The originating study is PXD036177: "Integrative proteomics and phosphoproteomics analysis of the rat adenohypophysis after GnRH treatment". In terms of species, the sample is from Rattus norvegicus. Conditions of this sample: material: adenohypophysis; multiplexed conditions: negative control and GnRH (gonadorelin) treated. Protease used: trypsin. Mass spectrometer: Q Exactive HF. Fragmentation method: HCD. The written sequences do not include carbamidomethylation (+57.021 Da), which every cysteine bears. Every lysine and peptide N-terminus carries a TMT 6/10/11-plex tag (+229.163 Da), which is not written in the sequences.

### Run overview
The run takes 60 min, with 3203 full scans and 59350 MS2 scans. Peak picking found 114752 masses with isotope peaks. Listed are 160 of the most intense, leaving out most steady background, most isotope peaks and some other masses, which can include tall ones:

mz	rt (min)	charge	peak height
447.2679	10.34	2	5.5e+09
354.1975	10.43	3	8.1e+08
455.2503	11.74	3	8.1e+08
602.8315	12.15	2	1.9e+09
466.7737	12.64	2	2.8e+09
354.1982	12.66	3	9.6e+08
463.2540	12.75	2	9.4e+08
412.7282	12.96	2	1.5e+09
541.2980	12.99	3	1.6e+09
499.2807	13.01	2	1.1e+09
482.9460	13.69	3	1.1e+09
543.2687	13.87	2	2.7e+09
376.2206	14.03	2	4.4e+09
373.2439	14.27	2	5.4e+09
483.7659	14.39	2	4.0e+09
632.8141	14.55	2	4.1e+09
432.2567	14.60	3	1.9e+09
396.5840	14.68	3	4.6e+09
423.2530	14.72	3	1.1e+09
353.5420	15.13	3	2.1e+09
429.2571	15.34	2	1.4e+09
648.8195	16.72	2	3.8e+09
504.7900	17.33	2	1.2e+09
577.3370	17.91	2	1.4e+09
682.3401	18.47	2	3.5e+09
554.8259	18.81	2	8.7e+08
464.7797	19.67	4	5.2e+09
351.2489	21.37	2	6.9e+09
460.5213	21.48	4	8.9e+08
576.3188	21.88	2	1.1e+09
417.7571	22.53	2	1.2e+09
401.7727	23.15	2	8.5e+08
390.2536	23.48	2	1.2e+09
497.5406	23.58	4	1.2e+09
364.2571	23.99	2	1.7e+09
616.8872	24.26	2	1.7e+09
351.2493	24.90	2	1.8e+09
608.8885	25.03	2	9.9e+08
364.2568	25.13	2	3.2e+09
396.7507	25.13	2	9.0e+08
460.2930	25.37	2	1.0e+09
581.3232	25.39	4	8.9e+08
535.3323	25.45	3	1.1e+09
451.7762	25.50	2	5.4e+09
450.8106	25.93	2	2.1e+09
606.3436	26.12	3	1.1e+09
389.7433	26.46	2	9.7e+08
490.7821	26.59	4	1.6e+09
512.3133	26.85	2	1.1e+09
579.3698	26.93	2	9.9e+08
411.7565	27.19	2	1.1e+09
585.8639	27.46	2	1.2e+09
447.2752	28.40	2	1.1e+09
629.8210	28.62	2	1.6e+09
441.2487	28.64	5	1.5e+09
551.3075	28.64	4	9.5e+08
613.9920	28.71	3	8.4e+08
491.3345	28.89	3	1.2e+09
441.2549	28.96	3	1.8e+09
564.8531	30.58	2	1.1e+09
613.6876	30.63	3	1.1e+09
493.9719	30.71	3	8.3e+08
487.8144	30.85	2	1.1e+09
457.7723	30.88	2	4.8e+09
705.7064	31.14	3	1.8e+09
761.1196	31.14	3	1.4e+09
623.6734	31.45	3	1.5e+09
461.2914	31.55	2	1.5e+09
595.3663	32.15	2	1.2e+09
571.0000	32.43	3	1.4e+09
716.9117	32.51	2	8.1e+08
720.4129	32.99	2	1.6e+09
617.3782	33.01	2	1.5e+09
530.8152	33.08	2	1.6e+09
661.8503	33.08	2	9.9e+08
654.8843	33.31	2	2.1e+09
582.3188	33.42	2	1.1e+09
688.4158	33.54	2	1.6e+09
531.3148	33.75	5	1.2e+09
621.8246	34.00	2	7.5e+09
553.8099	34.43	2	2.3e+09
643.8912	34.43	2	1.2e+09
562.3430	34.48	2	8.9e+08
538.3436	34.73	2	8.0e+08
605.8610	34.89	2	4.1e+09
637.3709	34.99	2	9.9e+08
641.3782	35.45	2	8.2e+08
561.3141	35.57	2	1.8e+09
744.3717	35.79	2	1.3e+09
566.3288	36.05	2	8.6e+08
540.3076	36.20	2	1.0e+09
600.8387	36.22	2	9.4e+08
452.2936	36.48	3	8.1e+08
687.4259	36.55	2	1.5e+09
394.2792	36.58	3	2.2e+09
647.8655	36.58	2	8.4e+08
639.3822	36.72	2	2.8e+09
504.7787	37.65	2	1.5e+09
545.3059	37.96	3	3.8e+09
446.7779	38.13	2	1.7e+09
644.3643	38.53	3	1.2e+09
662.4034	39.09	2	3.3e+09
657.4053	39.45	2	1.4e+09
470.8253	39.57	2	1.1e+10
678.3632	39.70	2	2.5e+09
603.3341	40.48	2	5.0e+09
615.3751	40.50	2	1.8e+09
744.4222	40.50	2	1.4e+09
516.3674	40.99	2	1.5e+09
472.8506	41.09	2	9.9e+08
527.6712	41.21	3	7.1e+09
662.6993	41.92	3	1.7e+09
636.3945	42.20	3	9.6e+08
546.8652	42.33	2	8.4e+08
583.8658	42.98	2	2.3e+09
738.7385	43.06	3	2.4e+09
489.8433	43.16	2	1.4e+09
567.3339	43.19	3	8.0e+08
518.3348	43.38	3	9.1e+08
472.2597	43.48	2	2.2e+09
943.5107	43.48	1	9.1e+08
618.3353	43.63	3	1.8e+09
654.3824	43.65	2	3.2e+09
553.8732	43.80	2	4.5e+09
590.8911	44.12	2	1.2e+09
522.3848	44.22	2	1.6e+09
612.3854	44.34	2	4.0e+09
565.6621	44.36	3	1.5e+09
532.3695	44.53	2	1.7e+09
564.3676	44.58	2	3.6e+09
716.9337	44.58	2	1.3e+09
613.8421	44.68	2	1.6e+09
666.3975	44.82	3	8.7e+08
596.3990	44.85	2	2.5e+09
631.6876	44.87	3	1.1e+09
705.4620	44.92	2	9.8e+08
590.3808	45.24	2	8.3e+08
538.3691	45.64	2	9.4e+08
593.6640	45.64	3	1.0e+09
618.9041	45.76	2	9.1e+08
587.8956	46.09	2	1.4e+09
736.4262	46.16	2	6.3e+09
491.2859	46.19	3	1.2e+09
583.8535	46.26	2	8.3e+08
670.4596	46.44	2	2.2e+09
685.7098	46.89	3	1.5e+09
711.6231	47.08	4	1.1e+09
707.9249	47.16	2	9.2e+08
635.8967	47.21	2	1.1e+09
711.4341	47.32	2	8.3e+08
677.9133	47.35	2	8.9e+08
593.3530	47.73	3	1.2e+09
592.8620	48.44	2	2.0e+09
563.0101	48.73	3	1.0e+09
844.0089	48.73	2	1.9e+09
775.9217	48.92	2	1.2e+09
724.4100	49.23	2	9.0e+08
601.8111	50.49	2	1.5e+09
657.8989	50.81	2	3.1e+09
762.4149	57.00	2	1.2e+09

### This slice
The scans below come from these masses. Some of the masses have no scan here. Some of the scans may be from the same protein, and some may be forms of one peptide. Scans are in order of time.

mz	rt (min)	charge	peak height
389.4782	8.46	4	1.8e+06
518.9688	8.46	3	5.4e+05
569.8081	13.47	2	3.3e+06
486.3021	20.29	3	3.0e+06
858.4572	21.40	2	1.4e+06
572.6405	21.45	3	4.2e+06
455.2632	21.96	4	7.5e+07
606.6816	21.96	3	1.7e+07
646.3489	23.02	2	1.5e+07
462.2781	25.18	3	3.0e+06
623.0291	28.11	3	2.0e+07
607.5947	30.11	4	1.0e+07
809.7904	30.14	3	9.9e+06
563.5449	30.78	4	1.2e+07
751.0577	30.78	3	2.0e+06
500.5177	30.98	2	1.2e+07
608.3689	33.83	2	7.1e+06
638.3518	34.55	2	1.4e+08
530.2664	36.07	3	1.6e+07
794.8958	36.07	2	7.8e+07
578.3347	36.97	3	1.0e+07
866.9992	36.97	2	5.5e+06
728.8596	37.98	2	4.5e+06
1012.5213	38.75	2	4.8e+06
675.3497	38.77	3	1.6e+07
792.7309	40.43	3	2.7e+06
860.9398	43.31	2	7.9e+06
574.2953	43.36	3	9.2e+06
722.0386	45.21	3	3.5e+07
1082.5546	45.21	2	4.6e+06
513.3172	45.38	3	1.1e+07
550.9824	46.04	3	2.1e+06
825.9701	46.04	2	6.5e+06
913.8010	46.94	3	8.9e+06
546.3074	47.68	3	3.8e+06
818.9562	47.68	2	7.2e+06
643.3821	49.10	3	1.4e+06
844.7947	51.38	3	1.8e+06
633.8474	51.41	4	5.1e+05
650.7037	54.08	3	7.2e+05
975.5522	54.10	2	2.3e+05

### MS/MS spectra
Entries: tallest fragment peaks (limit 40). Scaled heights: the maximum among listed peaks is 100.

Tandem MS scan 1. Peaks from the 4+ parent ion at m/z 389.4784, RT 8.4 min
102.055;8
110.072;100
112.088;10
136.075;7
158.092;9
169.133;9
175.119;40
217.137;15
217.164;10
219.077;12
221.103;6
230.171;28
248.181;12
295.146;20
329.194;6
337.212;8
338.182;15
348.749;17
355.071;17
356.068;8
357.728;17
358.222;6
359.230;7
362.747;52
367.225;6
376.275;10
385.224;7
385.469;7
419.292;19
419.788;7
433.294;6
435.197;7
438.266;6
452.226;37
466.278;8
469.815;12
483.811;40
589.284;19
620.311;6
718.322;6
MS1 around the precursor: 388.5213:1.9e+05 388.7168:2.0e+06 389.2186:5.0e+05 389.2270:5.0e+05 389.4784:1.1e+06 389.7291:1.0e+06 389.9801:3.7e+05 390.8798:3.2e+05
Peptide: KHLEHNYR
Match confidence: confident
Runners-up: n/a
Protein: Lysophosphatidylglycerol acyltransferase 1 (Lpgat1, F1LTX8)
Marked peaks:
* 102.055 = imm. E
* 110.072 = imm. H
* 112.088 = imm. R-NH3
* 136.075 = imm. Y
* 158.092 = y1-NH3
* 175.119 = y1
* 230.171 = intact tag
* 295.146 = y4++
* 338.182 = y2
* 362.747 = b2++
* 385.224 = p-NH3++++
* 419.292 = b3++
* 435.197 = y3-NH3
* 452.226 = y3
* 483.811 = b4++
* 589.284 = y4
* 718.322 = y5

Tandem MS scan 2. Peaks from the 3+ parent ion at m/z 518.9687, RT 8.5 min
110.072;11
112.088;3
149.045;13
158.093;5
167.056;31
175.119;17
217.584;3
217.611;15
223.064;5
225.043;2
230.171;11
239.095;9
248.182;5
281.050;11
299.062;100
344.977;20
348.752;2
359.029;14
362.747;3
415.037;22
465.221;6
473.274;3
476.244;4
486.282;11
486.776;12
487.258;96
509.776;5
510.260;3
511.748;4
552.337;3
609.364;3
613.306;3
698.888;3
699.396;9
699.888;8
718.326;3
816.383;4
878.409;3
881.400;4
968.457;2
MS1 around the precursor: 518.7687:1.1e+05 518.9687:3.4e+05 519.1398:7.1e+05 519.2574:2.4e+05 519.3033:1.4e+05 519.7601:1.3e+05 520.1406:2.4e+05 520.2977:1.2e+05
Same neutral mass as scan 1, at another charge and at about the same time. Shared peaks include scan 1's b2++, y1 and y5.
Peptide: KHLEHNYR
Match confidence: probable
Runners-up: n/a
Protein: Lysophosphatidylglycerol acyltransferase 1 (Lpgat1, F1LTX8)
Marked peaks:
* 110.072 = imm. H
* 112.088 = imm. R-NH3
* 158.093 = y1-NH3
* 175.119 = y1
* 230.171 = intact tag
* 362.747 = b2++
* 552.337 = b5++
* 609.364 = b6++
* 718.326 = y5
* 968.457 = y7

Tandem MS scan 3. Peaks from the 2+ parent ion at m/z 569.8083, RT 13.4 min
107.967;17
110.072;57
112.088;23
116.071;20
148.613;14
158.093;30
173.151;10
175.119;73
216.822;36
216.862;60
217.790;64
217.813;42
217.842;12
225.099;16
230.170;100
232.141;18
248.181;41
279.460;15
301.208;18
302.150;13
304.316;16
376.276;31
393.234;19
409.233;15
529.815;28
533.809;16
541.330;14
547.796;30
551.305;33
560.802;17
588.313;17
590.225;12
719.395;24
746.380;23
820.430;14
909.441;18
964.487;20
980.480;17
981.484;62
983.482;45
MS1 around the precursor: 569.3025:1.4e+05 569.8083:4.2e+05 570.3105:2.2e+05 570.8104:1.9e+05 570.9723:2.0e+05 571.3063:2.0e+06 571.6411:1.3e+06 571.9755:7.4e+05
Peptide: YGTPATSGR
Match confidence: confident
Runners-up: n/a
Protein: Sodium/hydrogen exchanger (Slc9a7, A0ABK0LXD6)
Marked peaks:
* 112.088 = imm. R-NH3
* 158.093 = y1-NH3
* 175.119 = y1
* 230.170 = intact tag
* 232.141 = y2
* 302.150 = y3-NH3
* 393.234 = b1
* 551.305 = b3
* 560.802 = p-H2O++
* 588.313 = y6
* 719.395 = b5
* 746.380 = y8
* 964.487 = b8

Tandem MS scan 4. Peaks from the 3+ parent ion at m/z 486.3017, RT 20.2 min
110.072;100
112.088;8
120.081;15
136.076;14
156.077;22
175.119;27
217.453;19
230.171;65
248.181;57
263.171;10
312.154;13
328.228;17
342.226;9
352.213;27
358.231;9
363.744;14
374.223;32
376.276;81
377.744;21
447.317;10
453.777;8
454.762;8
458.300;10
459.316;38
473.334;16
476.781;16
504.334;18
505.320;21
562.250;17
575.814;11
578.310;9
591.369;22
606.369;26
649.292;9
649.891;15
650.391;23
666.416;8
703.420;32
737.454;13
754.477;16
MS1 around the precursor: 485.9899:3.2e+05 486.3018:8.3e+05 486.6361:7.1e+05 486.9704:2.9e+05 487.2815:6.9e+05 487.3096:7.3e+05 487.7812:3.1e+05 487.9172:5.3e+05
Peptide: RSPLAPTEK
Match confidence: confident
Runners-up: n/a
Protein: Lysophosphatidylglycerol acyltransferase 1 (Lpgat1, F1LTX8)
Marked peaks:
* 112.088 = imm. R-NH3
* 230.171 = intact tag
* 342.226 = b4++
* 352.213 = y4++
* 376.276 = y1
* 377.744 = b5++
* 505.320 = y2
* 606.369 = y3
* 666.416 = b4-NH3
* 703.420 = y4
* 737.454 = b5-NH3
* 754.477 = b5

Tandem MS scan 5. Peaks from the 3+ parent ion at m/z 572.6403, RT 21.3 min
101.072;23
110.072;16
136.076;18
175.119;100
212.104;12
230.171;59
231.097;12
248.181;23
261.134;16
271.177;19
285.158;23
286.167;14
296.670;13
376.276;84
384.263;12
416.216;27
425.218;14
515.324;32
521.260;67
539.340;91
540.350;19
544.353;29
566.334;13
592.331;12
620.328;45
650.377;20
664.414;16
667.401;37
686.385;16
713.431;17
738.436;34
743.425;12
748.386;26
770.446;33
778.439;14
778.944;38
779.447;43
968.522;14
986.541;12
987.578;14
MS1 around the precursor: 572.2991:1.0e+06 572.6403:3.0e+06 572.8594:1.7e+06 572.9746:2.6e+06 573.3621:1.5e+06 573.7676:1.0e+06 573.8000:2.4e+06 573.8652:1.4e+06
Peptide: SGM(+15.99)VQTEAQYK
Match confidence: confident
Runners-up: n/a
Protein: Tyrosine-protein phosphatase non-receptor type 6 (Ptpn6, P81718)
Marked peaks:
* 101.072 = imm. Q
* 136.076 = imm. Y
* 230.171 = intact tag
* 376.276 = y1
* 521.260 = b3
* 539.340 = y2
* 592.331 = a4
* 620.328 = b4
* 650.377 = y3-NH3
* 667.401 = y3
* 738.436 = y4
* 748.386 = b5
* 968.522 = y6

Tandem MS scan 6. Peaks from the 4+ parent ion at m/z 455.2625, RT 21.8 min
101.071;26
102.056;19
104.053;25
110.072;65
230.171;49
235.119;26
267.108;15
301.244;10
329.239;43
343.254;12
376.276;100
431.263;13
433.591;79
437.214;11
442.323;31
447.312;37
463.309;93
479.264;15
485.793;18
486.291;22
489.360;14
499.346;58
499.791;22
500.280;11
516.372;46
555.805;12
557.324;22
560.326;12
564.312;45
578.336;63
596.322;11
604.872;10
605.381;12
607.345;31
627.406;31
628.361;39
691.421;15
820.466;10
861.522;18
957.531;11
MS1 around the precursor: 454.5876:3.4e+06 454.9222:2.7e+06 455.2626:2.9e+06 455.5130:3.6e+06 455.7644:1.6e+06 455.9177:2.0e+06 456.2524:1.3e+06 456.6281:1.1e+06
Peptide: VLGQPHHELDSK
Match confidence: confident
Runners-up: n/a
Protein: Musashi RNA-binding protein 2 (Msi2, A0A8I6GG20)
Marked peaks:
* 101.071 = imm. Q
* 102.056 = imm. E
* 110.072 = imm. H
* 230.171 = intact tag
* 235.119 = internal PH
* 267.108 = internal HE
* 301.244 = a1
* 329.239 = b1
* 376.276 = y1
* 431.263 = b6++
* 442.323 = b2
* 463.309 = y2
* 479.264 = y6++
* 499.346 = b3
* 499.791 = b7++
* 555.805 = b8-NH3++
* 560.326 = y3-H2O
* 564.312 = b8++
* 578.336 = y3
* 596.322 = y8++
* 627.406 = b4
* 691.421 = y4
* 820.466 = y5
* 861.522 = b6
* 957.531 = y6
Apparently also in the isolation window: ANAAAMCAK (3+), giving y2 447.312, b3 486.291, b4 557.324, y3 607.345, b5 628.361

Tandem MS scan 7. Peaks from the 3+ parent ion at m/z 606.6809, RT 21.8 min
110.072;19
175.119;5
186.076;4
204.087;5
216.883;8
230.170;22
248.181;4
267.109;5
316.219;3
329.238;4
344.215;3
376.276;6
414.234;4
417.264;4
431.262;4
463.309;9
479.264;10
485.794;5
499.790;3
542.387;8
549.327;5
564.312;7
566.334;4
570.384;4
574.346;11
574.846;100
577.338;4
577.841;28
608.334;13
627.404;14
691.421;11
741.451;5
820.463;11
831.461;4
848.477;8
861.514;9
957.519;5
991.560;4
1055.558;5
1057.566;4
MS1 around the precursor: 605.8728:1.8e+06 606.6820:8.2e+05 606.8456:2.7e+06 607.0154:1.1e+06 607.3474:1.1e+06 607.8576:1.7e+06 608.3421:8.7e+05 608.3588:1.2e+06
The same neutral mass as scan 6, in a different charge state and at about the same time. The peaks in common include scan 6's b7++, b8++, y1, y2, y4, y5, y6 and y6++.
Peptide: VLGQPHHELDSK
Match confidence: confident
Runners-up: n/a
Protein: Musashi RNA-binding protein 2 (Msi2, A0A8I6GG20)
Marked peaks:
* 110.072 = imm. H
* 230.170 = intact tag
* 329.238 = b1
* 376.276 = y1
* 431.262 = b6++
* 463.309 = y2
* 479.264 = y6++
* 499.790 = b7++
* 564.312 = b8++
* 627.404 = b4
* 691.421 = y4
* 820.463 = y5
* 861.514 = b6
* 957.519 = y6

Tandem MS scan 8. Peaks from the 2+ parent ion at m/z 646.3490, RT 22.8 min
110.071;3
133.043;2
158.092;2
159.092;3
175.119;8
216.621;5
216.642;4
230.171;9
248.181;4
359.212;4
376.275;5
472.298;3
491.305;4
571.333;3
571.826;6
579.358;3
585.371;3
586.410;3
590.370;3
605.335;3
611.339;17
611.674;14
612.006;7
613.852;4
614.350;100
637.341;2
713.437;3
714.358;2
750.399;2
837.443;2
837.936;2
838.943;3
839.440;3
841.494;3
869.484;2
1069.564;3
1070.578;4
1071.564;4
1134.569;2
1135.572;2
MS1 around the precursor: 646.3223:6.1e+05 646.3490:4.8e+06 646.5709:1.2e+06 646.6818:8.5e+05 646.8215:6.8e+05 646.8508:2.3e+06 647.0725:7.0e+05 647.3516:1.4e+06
Peptide: ELLQQM(+15.99)ER
Match confidence: probable
Runners-up: n/a
Protein: Glutathione S-transferase LANCL1 (Lancl1, Q9QX69)
Marked peaks:
* 158.092 = y1-NH3
* 175.119 = y1
* 230.171 = intact tag
* 359.212 = b1
* 472.298 = b2
* 585.371 = b3
* 614.350 = p-CH4SO++
* 637.341 = p-H2O++
* 713.437 = b4
* 841.494 = b5
* 869.484 = y7-CH4SO

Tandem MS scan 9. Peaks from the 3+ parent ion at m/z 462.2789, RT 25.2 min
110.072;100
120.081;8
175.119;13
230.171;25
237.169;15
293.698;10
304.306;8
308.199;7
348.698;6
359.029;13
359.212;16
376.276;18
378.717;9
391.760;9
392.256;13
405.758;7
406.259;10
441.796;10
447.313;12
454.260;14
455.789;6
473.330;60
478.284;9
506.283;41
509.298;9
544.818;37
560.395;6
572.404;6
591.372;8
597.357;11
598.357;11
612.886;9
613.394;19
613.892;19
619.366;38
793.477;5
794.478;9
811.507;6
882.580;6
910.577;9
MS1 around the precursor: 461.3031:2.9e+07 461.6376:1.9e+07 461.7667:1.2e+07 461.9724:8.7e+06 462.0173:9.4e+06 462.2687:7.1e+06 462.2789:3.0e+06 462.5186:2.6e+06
Peptide: SHLEELAK
Match confidence: confident
Runners-up: n/a
Protein: eIF-2-alpha kinase GCN2 (Eif2ak4, D4A7V9)
Marked peaks:
* 110.072 = imm. H
* 230.171 = intact tag
* 348.698 = b4++
* 376.276 = y1
* 447.313 = y2
* 454.260 = b2
* 560.395 = y3

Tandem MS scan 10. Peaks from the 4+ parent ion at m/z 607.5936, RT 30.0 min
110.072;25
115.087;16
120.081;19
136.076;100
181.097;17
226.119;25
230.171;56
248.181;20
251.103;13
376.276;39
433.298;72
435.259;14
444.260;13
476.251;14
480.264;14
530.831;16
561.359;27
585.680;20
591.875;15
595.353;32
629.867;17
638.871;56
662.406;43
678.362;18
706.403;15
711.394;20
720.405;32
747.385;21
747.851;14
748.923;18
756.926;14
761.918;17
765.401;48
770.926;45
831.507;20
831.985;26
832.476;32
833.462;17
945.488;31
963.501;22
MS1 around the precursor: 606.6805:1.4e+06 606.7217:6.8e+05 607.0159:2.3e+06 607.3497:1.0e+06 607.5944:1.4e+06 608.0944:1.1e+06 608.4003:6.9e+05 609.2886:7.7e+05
Peptide: KPYNVESYTPQTQGK
Match confidence: confident
Runners-up: n/a
Protein: Complement component C8 beta chain (C8b, P55314)
Marked peaks:
* 136.076 = imm. Y
* 226.119 = internal PQ
* 230.171 = intact tag
* 251.103 = internal SY
* 376.276 = y1
* 433.298 = y2
* 435.259 = y6-H2O++
* 444.260 = y6++
* 530.831 = b5++
* 561.359 = y3
* 595.353 = b6++
* 629.867 = b7-H2O++
* 638.871 = b7++
* 662.406 = y4
* 711.394 = b8-H2O++
* 720.405 = b8++
* 761.918 = b9-H2O++
* 770.926 = b9++

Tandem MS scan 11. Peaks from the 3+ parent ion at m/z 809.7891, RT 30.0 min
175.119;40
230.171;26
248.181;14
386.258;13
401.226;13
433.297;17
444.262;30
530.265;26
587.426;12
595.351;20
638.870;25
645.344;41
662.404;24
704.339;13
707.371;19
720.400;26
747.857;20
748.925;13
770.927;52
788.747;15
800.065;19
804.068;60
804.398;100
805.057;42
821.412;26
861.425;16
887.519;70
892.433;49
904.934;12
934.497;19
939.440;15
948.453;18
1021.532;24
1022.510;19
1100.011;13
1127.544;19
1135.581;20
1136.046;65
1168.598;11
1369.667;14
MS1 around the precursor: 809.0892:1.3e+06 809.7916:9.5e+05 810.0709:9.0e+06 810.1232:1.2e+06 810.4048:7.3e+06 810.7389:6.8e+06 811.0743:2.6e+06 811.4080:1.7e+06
Same neutral mass as scan 10, at another charge and at about the same time. Shared peaks include that scan's b6++, b7++, b8++, b9++, y2, y4 and y6++.
Peptide: KPYNVESYTPQTQGK
Match confidence: confident
Runners-up: n/a
Protein: Complement component C8 beta chain (C8b, P55314)
Marked peaks:
* 230.171 = intact tag
* 433.297 = y2
* 444.262 = y6++
* 587.426 = b1
* 595.351 = b6++
* 638.870 = b7++
* 662.404 = y4
* 720.400 = b8++
* 770.927 = b9++
* 887.519 = y6
Apparently also in the isolation window: GVSGDREENSFSLNSSISSAR (3+), giving y1 175.119, b2 386.258, b5 645.344, y7 707.371, y8 821.412, y9 934.497, y10 1021.532, y11 1168.598, y13 1369.667

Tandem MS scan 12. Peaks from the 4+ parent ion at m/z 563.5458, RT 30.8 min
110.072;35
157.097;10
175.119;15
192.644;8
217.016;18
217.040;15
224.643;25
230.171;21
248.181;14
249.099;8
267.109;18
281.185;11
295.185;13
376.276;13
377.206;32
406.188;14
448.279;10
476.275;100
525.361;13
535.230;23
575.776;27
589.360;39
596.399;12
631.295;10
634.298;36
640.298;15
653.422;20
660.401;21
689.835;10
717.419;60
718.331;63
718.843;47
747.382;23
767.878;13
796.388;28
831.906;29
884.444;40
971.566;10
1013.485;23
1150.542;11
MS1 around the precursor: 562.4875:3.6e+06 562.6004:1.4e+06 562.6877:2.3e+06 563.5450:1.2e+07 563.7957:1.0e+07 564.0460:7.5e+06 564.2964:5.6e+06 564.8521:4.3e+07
Peptide: M(+15.99)VLAGVGVEHEHLVECAR
Match confidence: confident
Runners-up: n/a
Protein: Mitochondrial-processing peptidase subunit alpha (Pmpca, P20069)
Marked peaks:
* 110.072 = imm. H
* 157.097 = internal GV
* 175.119 = y1
* 230.171 = intact tag
* 249.099 = internal EH-H2O
* 267.109 = internal EH
* 377.206 = b1
* 406.188 = y3
* 448.279 = a2
* 476.275 = b2
* 525.361 = b3-CH4SO
* 535.230 = y4
* 575.776 = y9++
* 589.360 = b3
* 596.399 = b4-CH4SO
* 631.295 = y10-H2O++
* 634.298 = y5
* 640.298 = y10++
* 653.422 = b5-CH4SO
* 660.401 = b4
* 689.835 = y11++
* 717.419 = b5
* 747.382 = y6
* 767.878 = y13++
* 796.388 = y14++
* 831.906 = y15++
* 884.444 = y7
* 1013.485 = y8
* 1150.542 = y9

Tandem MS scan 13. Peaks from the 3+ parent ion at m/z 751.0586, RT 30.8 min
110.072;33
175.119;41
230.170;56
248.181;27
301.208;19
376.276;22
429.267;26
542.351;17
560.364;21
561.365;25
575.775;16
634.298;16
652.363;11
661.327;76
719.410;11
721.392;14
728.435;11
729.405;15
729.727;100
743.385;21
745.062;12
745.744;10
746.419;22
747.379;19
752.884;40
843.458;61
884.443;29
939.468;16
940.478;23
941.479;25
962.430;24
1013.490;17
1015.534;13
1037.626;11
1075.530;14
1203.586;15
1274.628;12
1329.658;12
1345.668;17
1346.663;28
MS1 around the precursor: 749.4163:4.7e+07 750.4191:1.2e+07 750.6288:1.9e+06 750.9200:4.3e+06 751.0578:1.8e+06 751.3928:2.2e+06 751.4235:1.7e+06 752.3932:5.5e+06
The same neutral mass as scan 12, in a different charge state and at about the same time. The peaks in common include that scan's y1, y5, y6, y7, y8 and y9++.
Peptide: M(+15.99)VLAGVGVEHEHLVECAR
Match confidence: probable
Runners-up: n/a
Protein: Mitochondrial-processing peptidase subunit alpha (Pmpca, P20069)
Marked peaks:
* 110.072 = imm. H
* 175.119 = y1
* 230.170 = intact tag
* 561.365 = a3
* 575.775 = y9++
* 634.298 = y5
* 729.727 = p-CH4SO+++
* 745.062 = p-H2O+++
* 747.379 = y6
* 752.884 = b12++
* 884.443 = y7
* 1013.490 = y8
* 1037.626 = b9-CH4SO

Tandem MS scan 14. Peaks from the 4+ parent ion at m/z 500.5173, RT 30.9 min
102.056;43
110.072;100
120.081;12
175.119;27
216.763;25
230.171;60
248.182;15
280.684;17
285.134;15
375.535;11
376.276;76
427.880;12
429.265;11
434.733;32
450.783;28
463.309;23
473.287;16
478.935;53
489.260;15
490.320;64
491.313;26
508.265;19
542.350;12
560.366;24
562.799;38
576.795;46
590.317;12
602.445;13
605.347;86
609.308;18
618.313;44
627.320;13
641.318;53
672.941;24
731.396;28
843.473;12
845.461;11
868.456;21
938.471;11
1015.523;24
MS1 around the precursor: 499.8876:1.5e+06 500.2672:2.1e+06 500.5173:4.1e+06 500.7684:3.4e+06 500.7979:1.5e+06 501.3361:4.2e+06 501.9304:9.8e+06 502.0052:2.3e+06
Peptide: VCEIHFHEIN(+0.98)NK
Match confidence: confident
Runners-up: n/a
Protein: Musashi RNA-binding protein 2 (Msi2, A0A8I6GG20)
Marked peaks:
* 102.056 = imm. E
* 110.072 = imm. H
* 120.081 = imm. F
* 230.171 = intact tag
* 285.134 = internal HF
* 376.276 = y1
* 427.880 = b8+++
* 434.733 = b5++
* 490.320 = y2
* 508.265 = b6++
* 576.795 = b7++
* 590.317 = a3
* 605.347 = y3
* 618.313 = b3
* 641.318 = b8++
* 731.396 = b4
* 868.456 = b5
* 1015.523 = b6

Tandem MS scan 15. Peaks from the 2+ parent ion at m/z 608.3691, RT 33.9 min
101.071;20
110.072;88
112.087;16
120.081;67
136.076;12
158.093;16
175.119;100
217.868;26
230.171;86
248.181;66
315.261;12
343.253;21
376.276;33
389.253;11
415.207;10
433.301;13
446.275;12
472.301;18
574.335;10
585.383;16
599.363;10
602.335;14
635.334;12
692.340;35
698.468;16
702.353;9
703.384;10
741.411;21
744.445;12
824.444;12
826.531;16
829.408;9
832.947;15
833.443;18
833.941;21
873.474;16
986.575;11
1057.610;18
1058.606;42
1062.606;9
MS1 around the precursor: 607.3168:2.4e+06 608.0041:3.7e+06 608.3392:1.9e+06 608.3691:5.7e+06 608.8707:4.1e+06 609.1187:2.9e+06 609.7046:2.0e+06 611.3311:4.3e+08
Peptide: LEIIQSQR
Match confidence: confident
Runners-up: n/a
Protein: Tyrosine-protein phosphatase non-receptor type 6 (Ptpn6, P81718)
Marked peaks:
* 101.071 = imm. Q
* 112.087 = imm. R-NH3
* 158.093 = y1-NH3
* 175.119 = y1
* 230.171 = intact tag
* 315.261 = a1
* 343.253 = b1
* 472.301 = b2
* 585.383 = b3
* 599.363 = p-H2O++
* 698.468 = b4
* 744.445 = y6
* 826.531 = b5
* 873.474 = y7

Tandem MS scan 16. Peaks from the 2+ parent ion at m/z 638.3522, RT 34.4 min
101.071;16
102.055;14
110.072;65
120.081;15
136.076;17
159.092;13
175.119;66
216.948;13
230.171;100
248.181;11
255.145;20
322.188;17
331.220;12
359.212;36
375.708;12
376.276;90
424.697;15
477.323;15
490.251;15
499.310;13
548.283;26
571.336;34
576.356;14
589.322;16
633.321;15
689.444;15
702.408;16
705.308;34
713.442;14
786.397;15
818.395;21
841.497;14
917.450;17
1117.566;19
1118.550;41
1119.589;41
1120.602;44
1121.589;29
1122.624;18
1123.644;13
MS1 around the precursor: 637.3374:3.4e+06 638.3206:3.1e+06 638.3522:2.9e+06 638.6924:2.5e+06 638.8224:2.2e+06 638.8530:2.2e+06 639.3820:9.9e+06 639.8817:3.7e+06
Compared with scan 8, the neutral mass is about 15.99 Da lighter. The peaks in common include that scan's b1, b4, b5 and y1.
Peptide: ELLQQMER
Match confidence: confident
Runners-up: n/a
Protein: Glutathione S-transferase LANCL1 (Lancl1, Q9QX69)
Marked peaks:
* 101.071 = imm. Q
* 102.055 = imm. E
* 175.119 = y1
* 230.171 = intact tag
* 331.220 = a1
* 359.212 = b1
* 713.442 = b4
* 786.397 = y6-H2O
* 841.497 = b5

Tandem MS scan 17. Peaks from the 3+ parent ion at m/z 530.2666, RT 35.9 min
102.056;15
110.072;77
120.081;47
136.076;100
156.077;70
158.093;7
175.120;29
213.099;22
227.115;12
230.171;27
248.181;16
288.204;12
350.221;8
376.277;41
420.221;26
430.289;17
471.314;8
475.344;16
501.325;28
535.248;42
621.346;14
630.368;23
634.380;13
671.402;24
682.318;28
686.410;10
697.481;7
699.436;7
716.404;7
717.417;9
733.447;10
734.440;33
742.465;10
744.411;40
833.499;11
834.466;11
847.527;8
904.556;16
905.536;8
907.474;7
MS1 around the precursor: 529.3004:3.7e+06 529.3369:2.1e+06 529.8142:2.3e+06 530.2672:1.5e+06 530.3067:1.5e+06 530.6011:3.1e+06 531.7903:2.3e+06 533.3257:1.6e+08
Peptide: SLAENYFDSTGR
Match confidence: confident
Runners-up: n/a
Protein: Glutathione S-transferase LANCL1 (Lancl1, Q9QX69)
Marked peaks:
* 102.056 = imm. E
* 120.081 = imm. F
* 136.076 = imm. Y
* 158.093 = y1-NH3
* 175.120 = y1
* 230.171 = intact tag
* 420.221 = y4
* 430.289 = b2
* 501.325 = b3
* 535.248 = y5
* 630.368 = b4
* 682.318 = y6
* 744.411 = b5
* 907.474 = b6

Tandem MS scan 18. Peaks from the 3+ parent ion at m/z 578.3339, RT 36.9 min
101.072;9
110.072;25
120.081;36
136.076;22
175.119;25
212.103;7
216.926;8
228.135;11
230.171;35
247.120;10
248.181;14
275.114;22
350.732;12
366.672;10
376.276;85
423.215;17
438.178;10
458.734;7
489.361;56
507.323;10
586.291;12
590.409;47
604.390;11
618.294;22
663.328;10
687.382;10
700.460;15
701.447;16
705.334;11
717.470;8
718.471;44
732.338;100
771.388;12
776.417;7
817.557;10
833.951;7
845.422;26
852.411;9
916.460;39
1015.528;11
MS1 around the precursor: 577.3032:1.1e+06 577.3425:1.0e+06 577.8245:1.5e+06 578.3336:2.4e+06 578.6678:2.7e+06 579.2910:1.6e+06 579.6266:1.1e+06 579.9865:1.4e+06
Peptide: DASDNLAVQTLK
Match confidence: confident
Runners-up: n/a
Protein: eIF-2-alpha kinase GCN2 (Eif2ak4, D4A7V9)
Marked peaks:
* 101.072 = imm. Q
* 228.135 = internal NL
* 230.171 = intact tag
* 350.732 = y4-H2O++
* 376.276 = y1
* 489.361 = y2
* 590.409 = y3
* 618.294 = b4
* 700.460 = y4-H2O
* 701.447 = y4-NH3
* 718.471 = y4
* 732.338 = b5
* 845.422 = b6
* 916.460 = b7
* 1015.528 = b8

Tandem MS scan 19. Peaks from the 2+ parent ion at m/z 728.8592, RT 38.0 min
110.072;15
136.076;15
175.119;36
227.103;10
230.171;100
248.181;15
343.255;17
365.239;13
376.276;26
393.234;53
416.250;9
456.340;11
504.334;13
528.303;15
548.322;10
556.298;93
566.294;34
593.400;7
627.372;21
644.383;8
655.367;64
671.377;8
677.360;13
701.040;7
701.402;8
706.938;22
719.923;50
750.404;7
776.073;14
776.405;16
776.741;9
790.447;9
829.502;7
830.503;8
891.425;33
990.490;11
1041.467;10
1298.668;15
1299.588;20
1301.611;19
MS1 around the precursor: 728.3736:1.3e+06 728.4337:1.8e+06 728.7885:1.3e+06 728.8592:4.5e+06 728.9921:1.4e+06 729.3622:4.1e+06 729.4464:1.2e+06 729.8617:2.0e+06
Peptide: WTCVDVYER
Match confidence: confident
Runners-up: n/a
Protein: TSC22 domain family protein 4 (Tsc22d4, Q3B8N7)
Marked peaks:
* 136.076 = imm. Y
* 175.119 = y1
* 230.171 = intact tag
* 416.250 = b1
* 566.294 = y4
* 776.405 = b4
* 891.425 = b5
* 990.490 = b6
* 1041.467 = y8

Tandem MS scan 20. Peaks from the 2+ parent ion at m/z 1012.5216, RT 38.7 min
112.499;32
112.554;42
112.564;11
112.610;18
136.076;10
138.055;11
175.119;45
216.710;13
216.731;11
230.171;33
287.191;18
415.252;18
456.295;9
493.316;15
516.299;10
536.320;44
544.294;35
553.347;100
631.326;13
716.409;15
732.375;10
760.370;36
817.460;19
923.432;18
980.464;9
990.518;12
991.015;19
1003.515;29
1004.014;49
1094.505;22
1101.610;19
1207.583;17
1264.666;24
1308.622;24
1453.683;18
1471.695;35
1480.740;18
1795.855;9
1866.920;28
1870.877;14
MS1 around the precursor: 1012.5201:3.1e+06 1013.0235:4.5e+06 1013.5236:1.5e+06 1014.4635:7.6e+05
Peptide: GQESEYGNITYPPALR
Match confidence: confident
Runners-up: n/a
Protein: Tyrosine-protein phosphatase non-receptor type 6 (Ptpn6, P81718)
Marked peaks:
* 136.076 = imm. Y
* 175.119 = y1
* 230.171 = intact tag
* 287.191 = b1
* 415.252 = b2
* 456.295 = y4
* 516.299 = a3
* 536.320 = y5-NH3
* 544.294 = b3
* 553.347 = y5
* 631.326 = b4
* 716.409 = y6
* 732.375 = a5
* 760.370 = b5
* 817.460 = y7
* 923.432 = b6
* 980.464 = b7
* 1003.515 = p-H2O++
* 1004.014 = p-NH3++
* 1094.505 = b8
* 1101.610 = y10
* 1207.583 = b9
* 1264.666 = y11
* 1308.622 = b10
* 1453.683 = b11-H2O
* 1471.695 = b11
* 1480.740 = y13

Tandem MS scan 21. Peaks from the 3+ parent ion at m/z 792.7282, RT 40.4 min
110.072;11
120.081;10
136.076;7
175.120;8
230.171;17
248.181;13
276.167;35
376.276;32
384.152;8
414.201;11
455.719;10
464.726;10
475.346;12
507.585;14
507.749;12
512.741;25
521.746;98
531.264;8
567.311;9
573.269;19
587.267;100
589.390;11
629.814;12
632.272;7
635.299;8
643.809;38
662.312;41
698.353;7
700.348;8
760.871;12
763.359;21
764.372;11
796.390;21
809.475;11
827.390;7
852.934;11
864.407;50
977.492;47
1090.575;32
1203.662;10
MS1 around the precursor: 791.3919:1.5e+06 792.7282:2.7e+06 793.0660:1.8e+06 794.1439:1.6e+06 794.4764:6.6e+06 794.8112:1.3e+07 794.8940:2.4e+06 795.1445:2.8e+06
Peptide: AEHMETNMLILTTPSSDTR
Match confidence: confident
Runners-up: n/a
Protein: Myosin phosphatase Rho-interacting protein (Mprip, Q9ERE6)
Marked peaks:
* 110.072 = imm. H
* 175.120 = y1
* 230.171 = intact tag
* 276.167 = y2
* 414.201 = b5++
* 455.719 = b6-H2O++
* 464.726 = b6++
* 512.741 = b7-H2O++
* 521.746 = b7++
* 567.311 = b3
* 587.267 = b8++
* 635.299 = b9-NH3++
* 643.809 = b9++
* 662.312 = y6
* 698.353 = b4
* 700.348 = b10++
* 763.359 = y7
* 827.390 = b5
* 864.407 = y8
* 977.492 = y9
* 1090.575 = y10
* 1203.662 = y11

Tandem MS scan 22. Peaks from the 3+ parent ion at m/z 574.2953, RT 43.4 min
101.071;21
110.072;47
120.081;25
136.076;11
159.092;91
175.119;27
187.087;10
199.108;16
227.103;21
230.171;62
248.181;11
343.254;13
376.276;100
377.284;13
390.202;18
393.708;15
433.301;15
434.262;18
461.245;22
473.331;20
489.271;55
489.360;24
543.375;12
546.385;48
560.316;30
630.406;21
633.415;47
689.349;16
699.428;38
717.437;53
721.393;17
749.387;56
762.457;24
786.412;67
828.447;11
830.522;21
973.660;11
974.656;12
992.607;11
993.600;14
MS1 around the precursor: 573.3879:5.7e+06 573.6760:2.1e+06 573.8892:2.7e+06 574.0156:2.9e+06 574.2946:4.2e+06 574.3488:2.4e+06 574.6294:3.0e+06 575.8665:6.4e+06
Peptide: CVPYWPEVGTQR
Match confidence: confident
Runners-up: n/a
Protein: Tyrosine-protein phosphatase non-receptor type 6 (Ptpn6, P81718)
Marked peaks:
* 101.071 = imm. Q
* 136.076 = imm. Y
* 159.092 = imm. W
* 175.119 = y1
* 230.171 = intact tag
* 390.202 = b1
* 393.708 = y7++
* 461.245 = y4
* 489.271 = b2
* 560.316 = y5
* 721.393 = a4
* 749.387 = b4
* 786.412 = y7

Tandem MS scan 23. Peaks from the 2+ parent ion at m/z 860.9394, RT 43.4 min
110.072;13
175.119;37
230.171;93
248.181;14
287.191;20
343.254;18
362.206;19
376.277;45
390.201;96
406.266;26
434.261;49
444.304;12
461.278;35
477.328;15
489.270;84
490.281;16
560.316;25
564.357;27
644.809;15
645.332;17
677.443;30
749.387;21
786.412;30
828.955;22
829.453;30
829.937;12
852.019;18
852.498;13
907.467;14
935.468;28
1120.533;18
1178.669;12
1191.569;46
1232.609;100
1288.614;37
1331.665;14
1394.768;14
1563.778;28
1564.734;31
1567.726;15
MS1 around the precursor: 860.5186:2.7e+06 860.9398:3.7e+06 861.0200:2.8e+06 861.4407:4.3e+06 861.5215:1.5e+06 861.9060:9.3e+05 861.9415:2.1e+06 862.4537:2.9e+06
The same neutral mass as scan 22, in a different charge state and at about the same time. The peaks in common include that scan's b1, b2, b4, y1, y5 and y7.
Peptide: CVPYWPEVGTQR
Match confidence: confident
Runners-up: n/a
Protein: Tyrosine-protein phosphatase non-receptor type 6 (Ptpn6, P81718)
Marked peaks:
* 175.119 = y1
* 230.171 = intact tag
* 362.206 = a1
* 390.201 = b1
* 461.278 = a2
* 489.270 = b2
* 560.316 = y5
* 749.387 = b4
* 786.412 = y7
* 907.467 = a5
* 935.468 = b5
* 1232.609 = y10
* 1331.665 = y11

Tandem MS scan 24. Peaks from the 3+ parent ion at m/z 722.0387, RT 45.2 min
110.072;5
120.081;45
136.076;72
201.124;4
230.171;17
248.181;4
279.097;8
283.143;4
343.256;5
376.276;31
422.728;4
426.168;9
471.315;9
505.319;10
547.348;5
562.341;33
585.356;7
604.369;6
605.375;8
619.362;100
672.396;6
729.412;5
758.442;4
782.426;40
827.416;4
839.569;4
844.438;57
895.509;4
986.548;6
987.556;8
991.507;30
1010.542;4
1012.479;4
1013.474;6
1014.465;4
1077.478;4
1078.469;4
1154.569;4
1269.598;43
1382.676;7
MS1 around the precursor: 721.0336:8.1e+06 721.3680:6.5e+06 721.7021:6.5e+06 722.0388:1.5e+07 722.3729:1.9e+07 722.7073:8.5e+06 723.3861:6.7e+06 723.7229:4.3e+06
Peptide: IQNSGDFYDLYGGEK
Match confidence: confident
Runners-up: n/a
Protein: Tyrosine-protein phosphatase non-receptor type 6 (Ptpn6, P81718)
Marked peaks:
* 120.081 = imm. F
* 136.076 = imm. Y
* 230.171 = intact tag
* 279.097 = internal YD
* 343.256 = b1
* 376.276 = y1
* 426.168 = internal DFY
* 471.315 = b2
* 505.319 = y2
* 562.341 = y3
* 585.356 = b3
* 619.362 = y4
* 672.396 = b4
* 729.412 = b5
* 782.426 = y5
* 827.416 = b6-NH3
* 844.438 = b6
* 895.509 = y6
* 991.507 = b7
* 1010.542 = y7
* 1154.569 = b8
* 1269.598 = b9
* 1382.676 = b10
Apparently also in the isolation window: GFIGPGIDVPAPDM(+15.99)STGER (3+), giving b3 547.348, b4 604.369, b6 758.442, b8 986.548

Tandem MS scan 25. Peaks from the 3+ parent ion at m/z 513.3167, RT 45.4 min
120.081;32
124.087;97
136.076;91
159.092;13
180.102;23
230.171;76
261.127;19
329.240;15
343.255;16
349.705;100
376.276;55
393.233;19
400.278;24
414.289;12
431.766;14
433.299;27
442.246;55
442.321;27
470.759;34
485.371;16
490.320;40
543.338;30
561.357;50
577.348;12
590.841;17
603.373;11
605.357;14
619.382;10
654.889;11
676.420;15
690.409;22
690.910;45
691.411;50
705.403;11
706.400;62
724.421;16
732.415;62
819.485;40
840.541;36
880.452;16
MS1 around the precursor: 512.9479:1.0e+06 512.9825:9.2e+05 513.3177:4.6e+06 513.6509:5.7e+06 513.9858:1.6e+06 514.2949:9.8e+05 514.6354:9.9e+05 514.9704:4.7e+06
Peptide: VIILGDSGVGK, carrying a sodium ion in place of a proton (+21.982 Da) at an undetermined site
Match confidence: possible
Runners-up: n/a
Protein: Ras-related protein Rab-7a (Rab7a, P09527), if the peptide is right
Marked peaks:
* 230.171 = intact tag
* 329.240 = b1
* 376.276 = y1
* 433.299 = y2
* 442.321 = b2
* 605.357 = y10++
* 676.420 = y5

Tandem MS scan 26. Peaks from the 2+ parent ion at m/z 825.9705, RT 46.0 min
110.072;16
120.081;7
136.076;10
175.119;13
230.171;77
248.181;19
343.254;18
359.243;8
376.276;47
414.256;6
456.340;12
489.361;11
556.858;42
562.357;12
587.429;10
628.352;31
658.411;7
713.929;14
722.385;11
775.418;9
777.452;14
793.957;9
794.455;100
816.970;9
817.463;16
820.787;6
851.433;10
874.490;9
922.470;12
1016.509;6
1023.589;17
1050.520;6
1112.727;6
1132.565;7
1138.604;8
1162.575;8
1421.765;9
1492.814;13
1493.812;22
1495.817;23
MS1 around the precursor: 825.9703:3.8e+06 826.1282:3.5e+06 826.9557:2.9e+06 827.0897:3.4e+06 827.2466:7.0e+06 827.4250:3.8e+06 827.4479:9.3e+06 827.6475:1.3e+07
Peptide: PSVDFVCQLK
Match confidence: confident
Runners-up: n/a
Protein: Glutathione S-transferase LANCL1 (Lancl1, Q9QX69)
Marked peaks:
* 120.081 = imm. F
* 230.171 = intact tag
* 376.276 = y1
* 414.256 = b2
* 489.361 = y2
* 628.352 = b4
* 775.418 = b5
* 777.452 = y4
* 816.970 = p-H2O++
* 817.463 = p-NH3++
* 874.490 = b6
* 1016.509 = b7-H2O
* 1023.589 = y6
* 1138.604 = y7
* 1162.575 = b8

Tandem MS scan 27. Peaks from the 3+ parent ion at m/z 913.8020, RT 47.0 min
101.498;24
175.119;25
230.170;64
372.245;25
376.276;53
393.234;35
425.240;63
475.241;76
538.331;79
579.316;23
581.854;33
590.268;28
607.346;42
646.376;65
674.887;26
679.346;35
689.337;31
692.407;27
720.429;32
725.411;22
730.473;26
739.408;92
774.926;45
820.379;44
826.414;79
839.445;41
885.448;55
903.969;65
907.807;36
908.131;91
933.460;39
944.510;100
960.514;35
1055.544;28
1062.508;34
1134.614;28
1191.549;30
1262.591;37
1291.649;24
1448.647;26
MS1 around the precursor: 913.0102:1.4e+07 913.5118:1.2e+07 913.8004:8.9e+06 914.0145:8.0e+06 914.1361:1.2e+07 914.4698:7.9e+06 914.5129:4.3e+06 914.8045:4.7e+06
Peptide: KLNFNSEGEAEELMVDNWR
Match confidence: confident
Runners-up: n/a
Protein: Carbonic anhydrase 2 (Ca2, P27139)
Marked peaks:
* 175.119 = y1
* 230.170 = intact tag
* 475.241 = y3
* 581.854 = b6++
* 590.268 = y4
* 646.376 = b7++
* 674.887 = b8++
* 689.337 = y5
* 739.408 = b9++
* 774.926 = b10++
* 820.379 = y6
* 839.445 = b11++
* 903.969 = b12++
* 908.131 = p-NH3+++
* 933.460 = y7
* 960.514 = b13++
* 1062.508 = y8
* 1191.549 = y9
* 1262.591 = y10
* 1448.647 = y12

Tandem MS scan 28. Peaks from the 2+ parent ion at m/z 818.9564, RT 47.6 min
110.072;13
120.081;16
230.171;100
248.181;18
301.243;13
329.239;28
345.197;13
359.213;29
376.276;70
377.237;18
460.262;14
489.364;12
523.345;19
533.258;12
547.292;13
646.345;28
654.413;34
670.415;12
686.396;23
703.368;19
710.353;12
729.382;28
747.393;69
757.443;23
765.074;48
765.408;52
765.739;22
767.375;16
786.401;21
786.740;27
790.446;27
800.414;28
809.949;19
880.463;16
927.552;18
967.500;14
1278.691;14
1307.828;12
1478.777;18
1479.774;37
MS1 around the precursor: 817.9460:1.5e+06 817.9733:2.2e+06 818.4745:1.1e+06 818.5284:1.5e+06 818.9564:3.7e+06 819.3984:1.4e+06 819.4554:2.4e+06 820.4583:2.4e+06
Peptide: ETSYGLSFFK
Match confidence: confident
Runners-up: n/a
Protein: Sorting and assembly machinery component 50 homolog (Samm50, Q6AXV4)
Marked peaks:
* 120.081 = imm. F
* 230.171 = intact tag
* 359.213 = b1
* 376.276 = y1
* 460.262 = b2
* 523.345 = y2
* 547.292 = b3
* 670.415 = y3
* 710.353 = b4
* 757.443 = y4
* 767.375 = b5
* 809.949 = p-H2O++
* 880.463 = b6
* 927.552 = y6
* 967.500 = b7
* 1278.691 = y9

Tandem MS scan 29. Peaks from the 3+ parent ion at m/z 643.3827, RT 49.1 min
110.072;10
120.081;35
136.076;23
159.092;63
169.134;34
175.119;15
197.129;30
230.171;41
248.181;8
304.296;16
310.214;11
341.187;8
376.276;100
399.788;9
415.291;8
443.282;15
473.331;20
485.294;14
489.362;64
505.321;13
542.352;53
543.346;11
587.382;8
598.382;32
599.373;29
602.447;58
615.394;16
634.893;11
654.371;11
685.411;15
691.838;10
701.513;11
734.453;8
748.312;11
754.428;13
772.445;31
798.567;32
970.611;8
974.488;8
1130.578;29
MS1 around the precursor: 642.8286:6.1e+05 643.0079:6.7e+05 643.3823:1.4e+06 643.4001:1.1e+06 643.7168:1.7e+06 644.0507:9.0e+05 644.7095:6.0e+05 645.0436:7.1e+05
Peptide: SPALSSWGDPVLLK
Match confidence: confident
Runners-up: n/a
Protein: Protein O-linked-mannose beta-1,2-N-acetylglucosaminyltransferase 1 (Pomgnt1, Q5XIN7)
Marked peaks:
* 159.092 = imm. W
* 169.134 = internal PV-CO
* 197.129 = internal PV
* 230.171 = intact tag
* 310.214 = internal PVL
* 376.276 = y1
* 399.788 = y5++
* 485.294 = b3
* 489.362 = y2
* 598.382 = b4
* 602.447 = y3
* 685.411 = b5
* 701.513 = y4
* 754.428 = b6-H2O
* 772.445 = b6
* 798.567 = y5
* 970.611 = y7
* 1130.578 = b9

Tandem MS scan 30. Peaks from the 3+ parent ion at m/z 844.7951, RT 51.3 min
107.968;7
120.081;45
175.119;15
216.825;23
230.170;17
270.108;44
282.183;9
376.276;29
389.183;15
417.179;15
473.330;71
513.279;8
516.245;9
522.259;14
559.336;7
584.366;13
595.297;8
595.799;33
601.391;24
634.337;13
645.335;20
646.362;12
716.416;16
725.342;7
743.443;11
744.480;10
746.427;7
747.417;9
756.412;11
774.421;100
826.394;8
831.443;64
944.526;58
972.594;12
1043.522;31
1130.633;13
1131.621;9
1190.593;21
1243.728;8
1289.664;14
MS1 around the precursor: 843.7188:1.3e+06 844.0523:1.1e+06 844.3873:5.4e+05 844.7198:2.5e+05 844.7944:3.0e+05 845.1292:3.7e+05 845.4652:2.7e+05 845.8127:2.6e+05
Peptide: ESLSQPGDFVLSVLN(+0.98)DQPK
Match confidence: confident
Runners-up: n/a
Protein: Tyrosine-protein phosphatase non-receptor type 6 (Ptpn6, P81718)
Marked peaks:
* 120.081 = imm. F
* 230.170 = intact tag
* 270.108 = internal PGD
* 376.276 = y1
* 417.179 = internal PGDF
* 473.330 = y2
* 516.245 = internal PGDFV
* 559.336 = b3
* 584.366 = y3-NH3
* 601.391 = y3
* 646.362 = b4
* 716.416 = y4
* 746.427 = a5
* 756.412 = b5-H2O
* 774.421 = b5
* 831.443 = y5
* 944.526 = y6
* 1043.522 = b8
* 1130.633 = y8
* 1190.593 = b9
* 1243.728 = y9
* 1289.664 = b10

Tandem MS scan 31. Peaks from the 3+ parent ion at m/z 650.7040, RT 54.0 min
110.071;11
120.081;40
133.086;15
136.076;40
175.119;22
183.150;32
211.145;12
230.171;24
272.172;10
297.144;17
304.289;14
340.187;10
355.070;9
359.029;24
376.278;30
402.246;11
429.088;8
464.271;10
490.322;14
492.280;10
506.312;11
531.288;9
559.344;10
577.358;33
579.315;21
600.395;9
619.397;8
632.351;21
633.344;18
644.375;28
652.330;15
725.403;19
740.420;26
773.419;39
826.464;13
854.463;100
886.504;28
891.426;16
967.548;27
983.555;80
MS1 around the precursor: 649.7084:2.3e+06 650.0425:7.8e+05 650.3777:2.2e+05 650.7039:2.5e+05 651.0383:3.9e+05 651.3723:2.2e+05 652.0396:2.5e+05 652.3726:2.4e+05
Peptide: FLSYNLPLELENLR
Match confidence: confident
Runners-up: n/a
Protein: Choline kinase alpha (Chka, Q01134)
Marked peaks:
* 120.081 = imm. F
* 136.076 = imm. Y
* 175.119 = y1
* 183.150 = internal LP-CO
* 211.145 = internal LP
* 230.171 = intact tag
* 340.187 = internal PLE
* 402.246 = y3
* 490.322 = b2
* 492.280 = y8++
* 531.288 = y4
* 559.344 = b3-H2O
* 577.358 = b3
* 644.375 = y5
* 740.420 = b4
* 773.419 = y6
* 826.464 = a5
* 854.463 = b5
* 886.504 = y7
* 967.548 = b6
* 983.555 = y8

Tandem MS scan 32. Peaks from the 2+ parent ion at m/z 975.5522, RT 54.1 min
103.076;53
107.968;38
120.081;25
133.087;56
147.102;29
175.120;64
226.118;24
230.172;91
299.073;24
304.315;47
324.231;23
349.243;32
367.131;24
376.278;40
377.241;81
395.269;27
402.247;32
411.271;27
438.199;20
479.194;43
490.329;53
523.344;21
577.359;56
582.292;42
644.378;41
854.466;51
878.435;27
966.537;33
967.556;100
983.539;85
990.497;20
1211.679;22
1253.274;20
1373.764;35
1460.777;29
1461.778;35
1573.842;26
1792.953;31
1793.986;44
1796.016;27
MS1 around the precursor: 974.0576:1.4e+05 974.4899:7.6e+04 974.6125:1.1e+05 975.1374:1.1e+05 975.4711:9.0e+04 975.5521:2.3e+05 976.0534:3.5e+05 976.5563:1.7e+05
The same neutral mass as scan 31, in a different charge state and at about the same time. The peaks in common include that scan's b2, b3, b5, b6, y1, y3, y5 and y8.
Peptide: FLSYNLPLELENLR
Match confidence: confident
Runners-up: n/a
Protein: Choline kinase alpha (Chka, Q01134)
Marked peaks:
* 120.081 = imm. F
* 175.120 = y1
* 230.172 = intact tag
* 324.231 = internal LPL
* 349.243 = a1
* 377.241 = b1
* 402.247 = y3
* 490.329 = b2
* 577.359 = b3
* 644.378 = y5
* 854.466 = b5
* 966.537 = p-H2O++
* 967.556 = b6
* 983.539 = y8
* 1373.764 = y11
* 1460.777 = y12
* 1461.778 = y12 isotope
* 1573.842 = y13

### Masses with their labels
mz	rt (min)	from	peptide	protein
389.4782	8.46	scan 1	KHLEHNYR	Lpgat1
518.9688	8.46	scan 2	KHLEHNYR	Lpgat1
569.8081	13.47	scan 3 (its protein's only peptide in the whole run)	YGTPATSGR	Slc9a7 (rests on one peptide)
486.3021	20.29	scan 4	RSPLAPTEK	Lpgat1
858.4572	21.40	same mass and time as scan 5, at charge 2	SGM(+15.99)VQTEAQYK	Ptpn6
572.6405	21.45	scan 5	SGM(+15.99)VQTEAQYK	Ptpn6
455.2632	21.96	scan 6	VLGQPHHELDSK	Msi2
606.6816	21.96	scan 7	VLGQPHHELDSK	Msi2
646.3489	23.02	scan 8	ELLQQM(+15.99)ER	Lancl1
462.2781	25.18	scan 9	SHLEELAK	Eif2ak4
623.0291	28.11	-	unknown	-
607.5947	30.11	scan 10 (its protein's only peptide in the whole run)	KPYNVESYTPQTQGK	C8b (rests on one peptide)
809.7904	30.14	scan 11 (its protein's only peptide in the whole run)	KPYNVESYTPQTQGK	C8b (rests on one peptide)
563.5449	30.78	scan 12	M(+15.99)VLAGVGVEHEHLVECAR	Pmpca
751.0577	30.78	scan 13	M(+15.99)VLAGVGVEHEHLVECAR	Pmpca
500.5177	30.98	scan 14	VCEIHFHEIN(+0.98)NK	Msi2
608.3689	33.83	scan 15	LEIIQSQR	Ptpn6
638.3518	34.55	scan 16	ELLQQMER	Lancl1
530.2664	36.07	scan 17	SLAENYFDSTGR	Lancl1
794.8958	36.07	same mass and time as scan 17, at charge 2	SLAENYFDSTGR	Lancl1
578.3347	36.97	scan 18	DASDNLAVQTLK	Eif2ak4
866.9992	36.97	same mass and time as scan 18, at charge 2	DASDNLAVQTLK	Eif2ak4
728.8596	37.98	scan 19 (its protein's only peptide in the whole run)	WTCVDVYER	Tsc22d4 (rests on one peptide)
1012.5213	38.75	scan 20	GQESEYGNITYPPALR	Ptpn6
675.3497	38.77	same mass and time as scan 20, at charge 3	GQESEYGNITYPPALR	Ptpn6
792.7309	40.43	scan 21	AEHMETNMLILTTPSSDTR	Mprip
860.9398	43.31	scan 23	CVPYWPEVGTQR	Ptpn6
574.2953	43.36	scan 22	CVPYWPEVGTQR	Ptpn6
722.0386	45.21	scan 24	IQNSGDFYDLYGGEK	Ptpn6
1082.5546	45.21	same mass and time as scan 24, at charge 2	IQNSGDFYDLYGGEK	Ptpn6
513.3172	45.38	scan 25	VIILGDSGVGK, carrying a sodium ion in place of a proton (+21.982 Da) at an undetermined site (only a guess)	Rab7a, if the peptide is right
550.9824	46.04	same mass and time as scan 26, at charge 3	PSVDFVCQLK	Lancl1
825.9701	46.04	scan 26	PSVDFVCQLK	Lancl1
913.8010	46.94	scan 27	KLNFNSEGEAEELMVDNWR	Ca2
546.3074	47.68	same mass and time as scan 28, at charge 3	ETSYGLSFFK	Samm50
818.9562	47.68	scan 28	ETSYGLSFFK	Samm50
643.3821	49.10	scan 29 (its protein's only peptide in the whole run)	SPALSSWGDPVLLK	Pomgnt1 (rests on one peptide)
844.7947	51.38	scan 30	ESLSQPGDFVLSVLN(+0.98)DQPK	Ptpn6
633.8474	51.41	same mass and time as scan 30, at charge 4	ESLSQPGDFVLSVLN(+0.98)DQPK	Ptpn6
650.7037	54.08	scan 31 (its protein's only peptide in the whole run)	FLSYNLPLELENLR	Chka (rests on one peptide)
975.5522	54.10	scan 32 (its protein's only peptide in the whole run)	FLSYNLPLELENLR	Chka (rests on one peptide)

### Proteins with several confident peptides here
- Scans 1, 2 and 4: 2 peptides of Lysophosphatidylglycerol acyltransferase 1 (Lpgat1, F1LTX8). These scans cover residues 21-29 and 202-209 of its 450 residues.
- Scans 5, 15, 20, 22, 23, 24 and 30: 6 peptides of Tyrosine-protein phosphatase non-receptor type 6 (Ptpn6, P81718). These scans cover residues 56-70, 139-157, 363-374, 498-508 and 525-548 of its 613 residues.
- Scans 6, 7 and 14: 2 peptides of Musashi RNA-binding protein 2 (Msi2, A0A8I6GG20). These scans cover residues 78-89 and 167-178 of its 354 residues.
- Scans 8, 16, 17 and 26: 3 peptides of Glutathione S-transferase LANCL1 (Lancl1, Q9QX69). These scans cover residues 16-27, 42-49 and 246-255 of its 399 residues.
- Scans 9 and 18: 2 peptides of eIF-2-alpha kinase GCN2 (Eif2ak4, D4A7V9). These scans cover residues 108-115 and 1502-1513 of its 1649 residues.